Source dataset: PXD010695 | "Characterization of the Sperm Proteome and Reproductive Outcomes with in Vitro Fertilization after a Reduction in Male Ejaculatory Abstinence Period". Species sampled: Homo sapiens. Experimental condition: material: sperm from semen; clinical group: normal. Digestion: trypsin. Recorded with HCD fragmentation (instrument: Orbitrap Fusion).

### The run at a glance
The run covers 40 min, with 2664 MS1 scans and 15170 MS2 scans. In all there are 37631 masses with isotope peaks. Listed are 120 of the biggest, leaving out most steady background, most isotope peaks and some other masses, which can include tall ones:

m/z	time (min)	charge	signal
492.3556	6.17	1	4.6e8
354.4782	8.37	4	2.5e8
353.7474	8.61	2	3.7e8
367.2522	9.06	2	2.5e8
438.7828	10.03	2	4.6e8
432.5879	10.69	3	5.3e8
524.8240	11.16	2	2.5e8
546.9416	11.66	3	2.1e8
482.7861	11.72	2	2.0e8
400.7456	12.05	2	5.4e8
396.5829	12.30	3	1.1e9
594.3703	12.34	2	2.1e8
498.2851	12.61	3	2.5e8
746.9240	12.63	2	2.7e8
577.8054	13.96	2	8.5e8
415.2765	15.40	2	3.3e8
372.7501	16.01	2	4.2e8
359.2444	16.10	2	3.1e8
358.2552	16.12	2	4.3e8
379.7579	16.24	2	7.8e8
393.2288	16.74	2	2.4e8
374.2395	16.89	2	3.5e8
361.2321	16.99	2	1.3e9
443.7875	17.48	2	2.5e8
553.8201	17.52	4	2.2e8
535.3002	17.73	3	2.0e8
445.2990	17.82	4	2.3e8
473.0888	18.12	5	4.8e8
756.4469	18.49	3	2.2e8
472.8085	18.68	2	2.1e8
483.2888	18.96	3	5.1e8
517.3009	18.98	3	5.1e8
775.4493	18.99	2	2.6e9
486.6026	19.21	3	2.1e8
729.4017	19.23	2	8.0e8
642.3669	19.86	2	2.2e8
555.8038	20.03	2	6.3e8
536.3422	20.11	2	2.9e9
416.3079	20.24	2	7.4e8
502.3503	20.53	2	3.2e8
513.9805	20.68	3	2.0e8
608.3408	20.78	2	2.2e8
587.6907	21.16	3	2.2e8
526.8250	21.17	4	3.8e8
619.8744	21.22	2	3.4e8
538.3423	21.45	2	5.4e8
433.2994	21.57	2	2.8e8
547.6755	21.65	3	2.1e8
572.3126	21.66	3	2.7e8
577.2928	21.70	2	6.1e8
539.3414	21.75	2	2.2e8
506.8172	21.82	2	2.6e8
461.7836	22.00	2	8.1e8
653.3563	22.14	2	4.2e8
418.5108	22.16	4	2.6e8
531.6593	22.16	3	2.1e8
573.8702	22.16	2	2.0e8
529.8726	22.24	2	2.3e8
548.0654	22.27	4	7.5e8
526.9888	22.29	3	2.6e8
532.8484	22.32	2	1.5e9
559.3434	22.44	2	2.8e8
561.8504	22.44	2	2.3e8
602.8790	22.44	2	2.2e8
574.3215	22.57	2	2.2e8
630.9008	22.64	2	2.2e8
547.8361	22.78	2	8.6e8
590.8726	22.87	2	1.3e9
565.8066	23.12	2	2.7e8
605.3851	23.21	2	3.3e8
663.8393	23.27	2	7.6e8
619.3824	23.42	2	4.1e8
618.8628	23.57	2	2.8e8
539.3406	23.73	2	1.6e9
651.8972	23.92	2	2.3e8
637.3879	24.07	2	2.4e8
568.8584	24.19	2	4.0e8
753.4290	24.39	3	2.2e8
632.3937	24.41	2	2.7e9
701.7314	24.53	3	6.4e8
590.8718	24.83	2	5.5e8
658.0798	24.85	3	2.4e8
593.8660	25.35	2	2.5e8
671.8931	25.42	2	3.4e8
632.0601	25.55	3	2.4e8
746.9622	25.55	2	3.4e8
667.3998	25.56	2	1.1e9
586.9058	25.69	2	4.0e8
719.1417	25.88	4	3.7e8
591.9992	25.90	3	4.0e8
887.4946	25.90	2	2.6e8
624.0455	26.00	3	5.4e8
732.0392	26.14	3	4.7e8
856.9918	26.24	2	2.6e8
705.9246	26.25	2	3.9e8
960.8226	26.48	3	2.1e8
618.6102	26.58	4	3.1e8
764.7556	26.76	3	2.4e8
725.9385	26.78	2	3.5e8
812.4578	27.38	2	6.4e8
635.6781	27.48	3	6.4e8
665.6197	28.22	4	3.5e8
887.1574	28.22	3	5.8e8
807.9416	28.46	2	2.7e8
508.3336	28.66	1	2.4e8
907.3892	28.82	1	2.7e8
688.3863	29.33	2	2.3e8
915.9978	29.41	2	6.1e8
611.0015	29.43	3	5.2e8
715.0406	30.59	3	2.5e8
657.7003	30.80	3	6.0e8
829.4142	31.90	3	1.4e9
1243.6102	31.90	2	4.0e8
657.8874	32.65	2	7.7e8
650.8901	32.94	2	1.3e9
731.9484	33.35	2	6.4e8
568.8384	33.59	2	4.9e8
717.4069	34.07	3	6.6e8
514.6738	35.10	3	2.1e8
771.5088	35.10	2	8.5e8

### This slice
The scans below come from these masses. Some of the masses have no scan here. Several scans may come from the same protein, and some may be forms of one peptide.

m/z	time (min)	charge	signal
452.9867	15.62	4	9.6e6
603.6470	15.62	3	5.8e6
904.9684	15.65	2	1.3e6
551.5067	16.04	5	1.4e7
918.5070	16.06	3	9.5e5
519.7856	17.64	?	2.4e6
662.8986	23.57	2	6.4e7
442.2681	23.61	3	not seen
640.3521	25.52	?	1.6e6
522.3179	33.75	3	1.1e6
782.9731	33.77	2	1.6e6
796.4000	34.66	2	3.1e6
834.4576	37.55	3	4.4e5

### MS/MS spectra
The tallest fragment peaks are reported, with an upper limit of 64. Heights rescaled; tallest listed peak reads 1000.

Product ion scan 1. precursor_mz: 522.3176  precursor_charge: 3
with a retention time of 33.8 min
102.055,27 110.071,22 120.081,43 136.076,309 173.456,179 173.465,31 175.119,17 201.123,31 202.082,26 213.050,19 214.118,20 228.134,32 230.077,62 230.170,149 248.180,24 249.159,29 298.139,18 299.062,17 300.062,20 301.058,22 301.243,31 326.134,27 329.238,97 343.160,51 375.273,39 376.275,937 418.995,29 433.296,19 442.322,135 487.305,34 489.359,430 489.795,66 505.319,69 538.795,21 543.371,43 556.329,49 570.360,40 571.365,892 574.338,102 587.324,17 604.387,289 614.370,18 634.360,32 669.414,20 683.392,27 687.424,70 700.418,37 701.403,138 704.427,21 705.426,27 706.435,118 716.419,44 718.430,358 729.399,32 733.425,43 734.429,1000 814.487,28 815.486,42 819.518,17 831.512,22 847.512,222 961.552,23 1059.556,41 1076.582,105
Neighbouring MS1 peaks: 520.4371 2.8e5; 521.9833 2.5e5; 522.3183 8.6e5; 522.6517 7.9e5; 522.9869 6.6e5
Labelled peaks: y1 +K[TMT6plex] = 376.275, y2 +L = 489.359, y3 +D = 604.387, y4 +N = 718.430, y5 +L = 831.512, b1 +[TMT6plex]-V = 329.238, b2 +L = 442.322, b3 +E = 571.365, b4 +Y = 734.429, b5 +L = 847.512, b6 +N = 961.552, b7 +D = 1076.582, y4-18 = 700.418, y4-17 = 701.403, y5-17 = 814.487, b4-18 = 716.419, b7-17 = 1059.556, a1 = 301.243, a3 = 543.371, a4 = 706.435, a5 = 819.518, ND-28 internal = 202.082, LN internal = 228.134, ND internal = 230.077, LND internal = 343.160, immonium E = 102.055, immonium Y = 136.076, cleaved tag = 230.170
Interpretation: [TMT6plex]-VLEYLNDLK[TMT6plex] [very high, 99%]
Protein: Multiple inositol polyphosphate phosphatase 1 (MINPP1, Q9UNW1)

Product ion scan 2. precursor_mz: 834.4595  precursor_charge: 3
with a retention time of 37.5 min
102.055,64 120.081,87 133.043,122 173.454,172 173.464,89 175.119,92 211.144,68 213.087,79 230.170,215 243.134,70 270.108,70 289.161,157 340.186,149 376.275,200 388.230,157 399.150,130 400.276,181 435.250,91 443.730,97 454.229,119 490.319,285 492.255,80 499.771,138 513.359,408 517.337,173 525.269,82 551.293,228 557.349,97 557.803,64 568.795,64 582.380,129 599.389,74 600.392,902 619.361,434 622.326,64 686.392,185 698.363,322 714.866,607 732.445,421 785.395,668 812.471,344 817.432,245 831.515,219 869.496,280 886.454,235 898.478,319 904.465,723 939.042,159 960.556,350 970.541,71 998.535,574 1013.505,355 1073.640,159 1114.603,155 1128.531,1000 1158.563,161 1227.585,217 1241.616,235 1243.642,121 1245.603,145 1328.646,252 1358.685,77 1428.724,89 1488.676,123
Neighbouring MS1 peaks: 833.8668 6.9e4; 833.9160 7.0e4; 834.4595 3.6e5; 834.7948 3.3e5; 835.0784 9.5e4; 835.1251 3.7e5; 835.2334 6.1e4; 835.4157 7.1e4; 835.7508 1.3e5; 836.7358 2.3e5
Labelled peaks: y1 +K[TMT6plex] = 376.275, y2 +N = 490.319, y3 +E = 619.361, y4 +L = 732.445, y5 +V = 831.515, y6 +E = 960.556, y7 +I = 1073.640, b3 +[TMT6plex]-EVV = 557.349, b4 +E = 686.392, b5 +M = 817.432, b6 +S = 904.465, b8 +PL = 1114.603, b9 +E = 1243.642, b11 +NA = 1428.724, b6-18 = 886.454, PLE internal = 340.186, PLEN internal = 454.229, PLENA internal = 525.269, immonium E = 102.055, cleaved tag = 230.170
Interpretation: [TMT6plex]-EVVEMSPLENAIEVLENK[TMT6plex] [very high, 99%]
Protein: Dedicator of cytokinesis protein 4 (DOCK4, Q8N1I0)

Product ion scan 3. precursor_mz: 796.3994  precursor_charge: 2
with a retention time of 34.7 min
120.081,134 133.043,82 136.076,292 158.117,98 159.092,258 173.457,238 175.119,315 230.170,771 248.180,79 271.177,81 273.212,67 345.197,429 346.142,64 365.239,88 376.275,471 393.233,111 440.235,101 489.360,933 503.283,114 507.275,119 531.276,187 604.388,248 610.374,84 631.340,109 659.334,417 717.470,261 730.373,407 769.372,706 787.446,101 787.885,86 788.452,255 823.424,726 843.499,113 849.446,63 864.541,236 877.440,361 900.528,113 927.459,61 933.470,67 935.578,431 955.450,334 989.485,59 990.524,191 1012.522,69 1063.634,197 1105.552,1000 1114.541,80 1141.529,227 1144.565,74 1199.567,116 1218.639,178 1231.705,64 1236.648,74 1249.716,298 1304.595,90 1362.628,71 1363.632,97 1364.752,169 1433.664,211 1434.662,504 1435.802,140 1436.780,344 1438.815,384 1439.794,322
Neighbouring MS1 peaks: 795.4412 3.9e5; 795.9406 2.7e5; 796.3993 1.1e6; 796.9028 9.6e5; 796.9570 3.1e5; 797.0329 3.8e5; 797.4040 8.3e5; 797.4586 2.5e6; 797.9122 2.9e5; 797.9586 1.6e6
Labelled peaks: y1 +R = 175.119, y5 = 823.424, y8 +NFD = 1199.567, b1 +[TMT6plex]-Y = 393.233, b2 +N = 507.275, b4 +FD = 769.372, b5 +W = 955.450, b6 +W = 1141.529, b7 +Y = 1304.595, y2-17 = 271.177, a1 = 365.239, a5 = 927.459, precursor-17(2+) = 787.885, immonium F = 120.081, immonium Y = 136.076, immonium W = 159.092, cleaved tag = 230.170
Interpretation: [TMT6plex]-YNFDWWYLR [very high, 99%]
Protein: Angiotensin-converting enzyme (ACE, P12821)

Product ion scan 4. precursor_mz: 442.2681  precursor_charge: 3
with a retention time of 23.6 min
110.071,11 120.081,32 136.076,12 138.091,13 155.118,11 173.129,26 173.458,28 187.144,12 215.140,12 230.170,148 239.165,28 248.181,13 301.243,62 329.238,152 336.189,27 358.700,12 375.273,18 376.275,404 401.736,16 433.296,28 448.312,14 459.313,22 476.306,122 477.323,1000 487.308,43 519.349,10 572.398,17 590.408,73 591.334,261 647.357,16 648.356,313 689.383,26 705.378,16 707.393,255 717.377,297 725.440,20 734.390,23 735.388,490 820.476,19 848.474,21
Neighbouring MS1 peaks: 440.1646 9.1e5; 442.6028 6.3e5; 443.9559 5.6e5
Labelled peaks: y1 +K[TMT6plex] = 376.275, y2 +T = 477.323, y2(2+) = 239.165, y3 +I = 590.408, b1 +[TMT6plex]-V = 329.238, b2 +F = 476.306, b3 +D = 591.334, b4 +G = 648.356, b5 +S = 735.388, b6 +I = 848.474, y2-18 = 459.313, y3-18 = 572.398, b5-18 = 717.377, a1 = 301.243, a2 = 448.312, a5 = 707.393, a6 = 820.476, IT-28 internal = 187.144, IT internal = 215.140, immonium F = 120.081, cleaved tag = 230.170
Interpretation: [TMT6plex]-VFDGSITK[TMT6plex] [very high, 99%]
Protein: Angiotensin-converting enzyme (ACE, P12821)

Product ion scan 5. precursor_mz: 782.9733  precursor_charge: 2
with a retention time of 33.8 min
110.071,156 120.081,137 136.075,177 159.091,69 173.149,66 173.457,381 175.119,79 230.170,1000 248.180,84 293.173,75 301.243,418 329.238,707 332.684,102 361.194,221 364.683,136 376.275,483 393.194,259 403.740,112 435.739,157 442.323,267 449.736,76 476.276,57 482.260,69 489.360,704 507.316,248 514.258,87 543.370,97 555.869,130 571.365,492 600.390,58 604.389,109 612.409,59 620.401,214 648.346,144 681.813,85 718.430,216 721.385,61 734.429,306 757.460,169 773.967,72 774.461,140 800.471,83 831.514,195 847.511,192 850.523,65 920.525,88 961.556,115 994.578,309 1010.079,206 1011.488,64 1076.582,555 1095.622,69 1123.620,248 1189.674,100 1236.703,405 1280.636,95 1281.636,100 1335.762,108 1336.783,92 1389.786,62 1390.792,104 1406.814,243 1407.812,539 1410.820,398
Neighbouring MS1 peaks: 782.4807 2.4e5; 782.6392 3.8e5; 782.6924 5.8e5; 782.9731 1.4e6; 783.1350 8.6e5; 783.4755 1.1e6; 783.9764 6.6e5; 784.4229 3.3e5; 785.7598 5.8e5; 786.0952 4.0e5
Same neutral mass as scan 1, in a different charge state and at about the same time. The peaks in common include that scan's b5, b6, b7, y1, y2, y3, y4 and y5.
Labelled peaks: y1 +K[TMT6plex] = 376.275, y2 +L = 489.360, y3 +D = 604.389, y4 +N = 718.430, y5 +L = 831.514, y6 +Y = 994.578, y7 +E = 1123.620, y8 +L = 1236.703, b1 +[TMT6plex]-V = 329.238, b2 +L = 442.323, b3 +E = 571.365, b4 +Y = 734.429, b5 +L = 847.511, b6 +N = 961.556, b7 +D = 1076.582, b8 +L = 1189.674, a1 = 301.243, a3 = 543.370, precursor-18(2+) = 773.967, precursor-17(2+) = 774.461, immonium Y = 136.075, cleaved tag = 230.170
Interpretation: [TMT6plex]-VLEYLNDLK[TMT6plex] [very high, 99%]
Protein: Multiple inositol polyphosphate phosphatase 1 (MINPP1, Q9UNW1)

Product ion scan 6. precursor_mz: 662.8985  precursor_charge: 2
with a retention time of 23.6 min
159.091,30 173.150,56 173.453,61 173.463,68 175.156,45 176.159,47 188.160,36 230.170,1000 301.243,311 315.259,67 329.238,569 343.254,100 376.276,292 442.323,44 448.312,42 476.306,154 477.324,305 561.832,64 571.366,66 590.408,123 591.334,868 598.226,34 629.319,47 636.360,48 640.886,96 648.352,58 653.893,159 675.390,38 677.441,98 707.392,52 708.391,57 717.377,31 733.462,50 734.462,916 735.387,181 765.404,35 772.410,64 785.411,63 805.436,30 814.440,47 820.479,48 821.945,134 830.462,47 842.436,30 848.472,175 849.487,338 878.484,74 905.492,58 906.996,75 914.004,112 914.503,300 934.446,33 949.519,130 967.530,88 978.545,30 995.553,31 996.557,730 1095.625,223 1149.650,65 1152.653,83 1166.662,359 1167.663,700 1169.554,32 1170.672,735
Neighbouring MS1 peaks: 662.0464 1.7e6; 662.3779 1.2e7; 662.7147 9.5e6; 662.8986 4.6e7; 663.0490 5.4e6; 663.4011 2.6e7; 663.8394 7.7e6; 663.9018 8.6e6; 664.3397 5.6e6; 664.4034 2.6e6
Same neutral mass as scan 4, at another charge and at about the same time. Shared peaks include that scan's b2, b3, b4, b5, b6, y1, y2 and y3.
Labelled peaks: y1 +K[TMT6plex] = 376.276, y2 +T = 477.324, y3 +I = 590.408, y4 +S = 677.441, y5 +G = 734.462, y6 +D = 849.487, y7 +F = 996.557, b1 +[TMT6plex]-V = 329.238, b2 +F = 476.306, b3 +D = 591.334, b4 +G = 648.352, b5 +S = 735.387, b6 +I = 848.472, b7 +T = 949.519, y7-18 = 978.545, b5-18 = 717.377, b6-18 = 830.462, a1 = 301.243, a2 = 448.312, a5 = 707.392, a6 = 820.479, precursor-18(2+) = 653.893, cleaved tag = 230.170
Interpretation: [TMT6plex]-VFDGSITK[TMT6plex] [very high, 99%]
Protein: Angiotensin-converting enzyme (ACE, P12821)

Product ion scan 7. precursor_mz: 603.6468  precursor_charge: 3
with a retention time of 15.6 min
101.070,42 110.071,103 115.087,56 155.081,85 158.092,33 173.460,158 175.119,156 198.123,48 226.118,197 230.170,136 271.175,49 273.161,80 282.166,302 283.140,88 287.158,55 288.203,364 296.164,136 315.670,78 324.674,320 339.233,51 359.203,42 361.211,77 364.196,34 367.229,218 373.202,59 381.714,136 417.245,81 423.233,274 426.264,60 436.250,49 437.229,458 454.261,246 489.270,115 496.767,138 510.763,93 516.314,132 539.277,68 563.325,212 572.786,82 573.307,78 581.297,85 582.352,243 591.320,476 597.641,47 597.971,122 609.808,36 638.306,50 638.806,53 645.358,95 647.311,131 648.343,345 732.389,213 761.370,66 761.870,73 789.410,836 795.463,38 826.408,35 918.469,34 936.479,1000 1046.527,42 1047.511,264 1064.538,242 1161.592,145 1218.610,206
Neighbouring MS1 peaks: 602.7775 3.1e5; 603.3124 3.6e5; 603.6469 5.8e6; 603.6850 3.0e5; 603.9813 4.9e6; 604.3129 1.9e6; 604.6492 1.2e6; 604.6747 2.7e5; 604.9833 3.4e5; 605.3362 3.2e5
Labelled peaks: y1 +R = 175.119, y2 +L = 288.203, y3 +E = 417.245, y4 +V = 516.314, y5 +E = 645.358, y6 +S = 732.389, y7 +G = 789.410, y8 +F = 936.479, y9 +Q = 1064.538, y10 +P = 1161.592, y10(2+) = 581.297, y11 +G = 1218.610, y11(2+) = 609.808, b1 +[TMT6plex]-H = 367.229, b2 +S = 454.261, b3 +H = 591.320, b3(2+) = 296.164, b4 +G = 648.343, b4(2+) = 324.674, b5(2+) +P = 373.202, b6(2+) +Q = 437.229, b7(2+) +F = 510.763, b8(2+) +G = 539.277, b10(2+) +SE = 647.311, b12(2+) +VE = 761.370, y1-17 = 158.092, y2-17 = 271.175, y8-18 = 918.469, y9-18 = 1046.527, y9-17 = 1047.511, y10-17(2+) = 572.786, b2-18 = 436.250, b3-18 = 573.307, b3-18(2+) = 287.158, b4-18(2+) = 315.670, b5-18(2+) = 364.196, b10-18(2+) = 638.306, a1 = 339.233, a2 = 426.264, a3 = 563.325, precursor-18(3+) = 597.641, precursor-17(3+) = 597.971, GP internal = 155.081, PQ-28 internal = 198.123, PQ internal = 226.118, GPQ internal = 283.140, immonium Q = 101.070, immonium H = 110.071, cleaved tag = 230.170, b10-18(2+) M+1 = 638.806, b12(2+) M+1 = 761.870
Interpretation: [TMT6plex]-HSHGPQFGSEVELR [very high, 99%]
Protein: Angiotensin-converting enzyme (ACE, P12821)

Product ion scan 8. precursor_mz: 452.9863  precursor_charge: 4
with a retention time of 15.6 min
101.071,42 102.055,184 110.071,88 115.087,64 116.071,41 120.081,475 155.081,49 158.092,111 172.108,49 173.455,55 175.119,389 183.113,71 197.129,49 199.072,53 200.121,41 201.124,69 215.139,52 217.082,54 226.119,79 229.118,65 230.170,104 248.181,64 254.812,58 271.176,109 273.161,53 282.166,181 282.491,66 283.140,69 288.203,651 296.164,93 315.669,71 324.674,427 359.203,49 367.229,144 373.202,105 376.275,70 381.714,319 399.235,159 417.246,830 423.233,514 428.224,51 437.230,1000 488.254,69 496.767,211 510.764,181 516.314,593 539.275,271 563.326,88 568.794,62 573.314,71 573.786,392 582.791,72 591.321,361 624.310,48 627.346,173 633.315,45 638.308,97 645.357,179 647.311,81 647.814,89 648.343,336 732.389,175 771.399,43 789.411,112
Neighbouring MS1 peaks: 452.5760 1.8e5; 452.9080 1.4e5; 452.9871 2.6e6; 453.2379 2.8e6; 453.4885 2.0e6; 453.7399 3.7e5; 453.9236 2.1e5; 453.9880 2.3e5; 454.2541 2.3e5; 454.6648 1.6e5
The same neutral mass as scan 7, in a different charge state and at about the same time. Recurring here: that scan's b10(2+), y1, y2, y3, y4, y5, y6 and y7.
Labelled peaks: y1 +R = 175.119, y2 +L = 288.203, y3 +E = 417.246, y4 +V = 516.314, y5 +E = 645.357, y6 +S = 732.389, y7 +G = 789.411, b1 +[TMT6plex]-H = 367.229, b3 +SH = 591.321, b3(2+) = 296.164, b4 +G = 648.343, b4(2+) = 324.674, b5(2+) +P = 373.202, b6(2+) +Q = 437.230, b7(2+) +F = 510.764, b8(2+) +G = 539.275, b9(2+) +S = 582.791, b10(2+) +E = 647.311, y1-17 = 158.092, y2-17 = 271.176, y3-18 = 399.235, y3-18(2+) = 200.121, y5-18 = 627.346, y7-18 = 771.399, b3-18 = 573.314, b4-18(2+) = 315.669, b6-18(2+) = 428.224, b9-18(2+) = 573.786, b10-18(2+) = 638.308, a3 = 563.326, GP internal = 155.081, SE-18 internal = 199.072, EV-28 internal = 201.124, SE internal = 217.082, PQ internal = 226.119, EV internal = 229.118, GPQ internal = 283.140, immonium Q = 101.071, immonium E = 102.055, immonium H = 110.071, immonium F = 120.081, cleaved tag = 230.170, b10(2+) M+1 = 647.814
Interpretation: [TMT6plex]-HSHGPQFGSEVELR [very high, 99%]
Protein: Angiotensin-converting enzyme (ACE, P12821)

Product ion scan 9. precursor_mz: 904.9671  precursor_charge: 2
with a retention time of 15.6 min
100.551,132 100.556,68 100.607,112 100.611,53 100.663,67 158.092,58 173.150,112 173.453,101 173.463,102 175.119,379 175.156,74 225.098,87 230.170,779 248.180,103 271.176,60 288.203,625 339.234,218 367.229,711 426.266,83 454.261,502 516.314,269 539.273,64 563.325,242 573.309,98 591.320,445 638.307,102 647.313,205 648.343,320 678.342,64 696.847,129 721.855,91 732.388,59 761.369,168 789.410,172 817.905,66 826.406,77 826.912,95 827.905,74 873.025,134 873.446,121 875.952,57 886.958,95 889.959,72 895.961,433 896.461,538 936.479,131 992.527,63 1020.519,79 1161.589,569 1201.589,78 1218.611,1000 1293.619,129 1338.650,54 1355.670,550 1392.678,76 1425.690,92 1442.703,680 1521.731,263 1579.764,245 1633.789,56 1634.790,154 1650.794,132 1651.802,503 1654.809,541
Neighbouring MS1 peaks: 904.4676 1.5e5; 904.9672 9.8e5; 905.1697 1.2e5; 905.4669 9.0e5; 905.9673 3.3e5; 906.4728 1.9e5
Same neutral mass as scan 7, in a different charge state and at about the same time. Recurring here: that scan's y1, y2, y4, y6, y7, y8, y10 and y11.
Labelled peaks: y1 +R = 175.119, y2 +L = 288.203, y4 +VE = 516.314, y6 +SE = 732.388, y7 +G = 789.410, y8 +F = 936.479, y10 +PQ = 1161.589, y11 +G = 1218.611, y12 +H = 1355.670, y12(2+) = 678.342, y13 +S = 1442.703, y13(2+) = 721.855, b1 +[TMT6plex]-H = 367.229, b2 +S = 454.261, b3 +H = 591.320, b4 +G = 648.343, b6 +PQ = 873.446, b7 +F = 1020.519, b8(2+) +G = 539.273, b10 +SE = 1293.619, b10(2+) = 647.313, b11 +V = 1392.678, b11(2+) = 696.847, b12 +E = 1521.731, b12(2+) = 761.369, b13(2+) +L = 817.905, y1-17 = 158.092, y2-17 = 271.176, y11-17 = 1201.589, y12-17 = 1338.650, b3-18 = 573.309, b10-18(2+) = 638.307, a1 = 339.234, a2 = 426.266, a3 = 563.325, a7 = 992.527, precursor-18(2+) = 895.961, precursor-17(2+) = 896.461, SH internal = 225.098, cleaved tag = 230.170
Interpretation: [TMT6plex]-HSHGPQFGSEVELR [very high, 99%]
Protein: Angiotensin-converting enzyme (ACE, P12821)

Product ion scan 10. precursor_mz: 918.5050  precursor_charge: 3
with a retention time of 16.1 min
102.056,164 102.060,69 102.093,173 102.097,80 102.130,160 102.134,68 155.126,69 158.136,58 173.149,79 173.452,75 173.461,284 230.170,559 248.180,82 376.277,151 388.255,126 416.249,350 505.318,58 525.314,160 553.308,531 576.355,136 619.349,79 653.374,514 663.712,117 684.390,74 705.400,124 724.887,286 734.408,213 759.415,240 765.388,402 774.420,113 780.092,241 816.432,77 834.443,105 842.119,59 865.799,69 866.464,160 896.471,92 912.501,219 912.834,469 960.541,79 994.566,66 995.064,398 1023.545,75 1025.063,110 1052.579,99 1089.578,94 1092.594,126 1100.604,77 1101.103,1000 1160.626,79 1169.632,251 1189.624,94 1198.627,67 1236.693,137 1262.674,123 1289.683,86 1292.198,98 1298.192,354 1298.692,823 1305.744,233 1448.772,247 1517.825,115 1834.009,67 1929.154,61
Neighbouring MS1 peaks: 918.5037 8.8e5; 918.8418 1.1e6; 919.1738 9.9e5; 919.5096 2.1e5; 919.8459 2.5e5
Labelled peaks: y1 +K[TMT6plex] = 376.277, y2 +E = 505.318, y3 +A = 576.355, y4 +E = 705.400, y5 +E = 834.443, y7 +NK[TMT6plex] = 1305.744, y7(2+) = 653.374, y9 +PD = 1517.825, y9(2+) = 759.415, y10(2+) +N = 816.432, y11(2+) +K[TMT6plex] = 995.064, y12(2+) +D = 1052.579, y13(2+) +P = 1101.103, y13(3+) = 734.408, y14(2+) +H = 1169.632, y14(3+) = 780.092, b1 +[TMT6plex]-W = 416.249, b2 +H = 553.308, b4 +PD = 765.388, b6 +K[TMT6plex]N = 1236.693, b8 +PD = 1448.772, b8(2+) = 724.887, b10(2+) +NK[TMT6plex] = 960.541, b11(2+) +E = 1025.063, b12(2+) +E = 1089.578, b14(2+) +AE = 1189.624, y13-17(2+) = 1092.594, y14-18(2+) = 1160.626, a1 = 388.255, a2 = 525.314, precursor-18(3+) = 912.501, precursor-17(3+) = 912.834, PDK[TMT6plex]N internal = 684.390, PDK[TMT6plex]NPD internal = 896.471, immonium E = 102.056, cleaved tag = 230.170
Interpretation: [TMT6plex]-WHPDK[TMT6plex]NPDNK[TMT6plex]EEAEK[TMT6plex] [very high, 99%]
Protein: DnaJ homolog subfamily B member 8 (DNAJB8, Q8NHS0)

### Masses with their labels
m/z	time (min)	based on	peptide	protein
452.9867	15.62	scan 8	[TMT6plex]-HSHGPQFGSEVELR	ACE
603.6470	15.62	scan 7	[TMT6plex]-HSHGPQFGSEVELR	ACE
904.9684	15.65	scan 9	[TMT6plex]-HSHGPQFGSEVELR	ACE
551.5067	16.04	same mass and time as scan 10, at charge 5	[TMT6plex]-WHPDK[TMT6plex]NPDNK[TMT6plex]EEAEK[TMT6plex]	DNAJB8
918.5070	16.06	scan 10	[TMT6plex]-WHPDK[TMT6plex]NPDNK[TMT6plex]EEAEK[TMT6plex]	DNAJB8
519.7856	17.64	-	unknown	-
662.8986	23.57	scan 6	[TMT6plex]-VFDGSITK[TMT6plex]	ACE
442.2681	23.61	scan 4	[TMT6plex]-VFDGSITK[TMT6plex]	ACE
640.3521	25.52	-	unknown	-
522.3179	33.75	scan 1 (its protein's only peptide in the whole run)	[TMT6plex]-VLEYLNDLK[TMT6plex]	MINPP1 (rests on one peptide)
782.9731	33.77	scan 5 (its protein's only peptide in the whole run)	[TMT6plex]-VLEYLNDLK[TMT6plex]	MINPP1 (rests on one peptide)
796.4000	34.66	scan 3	[TMT6plex]-YNFDWWYLR	ACE
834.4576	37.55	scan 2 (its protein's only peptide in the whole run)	[TMT6plex]-EVVEMSPLENAIEVLENK[TMT6plex]	DOCK4 (rests on one peptide)

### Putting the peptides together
- Scans 3, 4, 6, 7, 8 and 9: 3 peptides of Angiotensin-converting enzyme (ACE, P12821). These scans cover residues 488-496, 1076-1083 and 1291-1304 of its 1306 residues.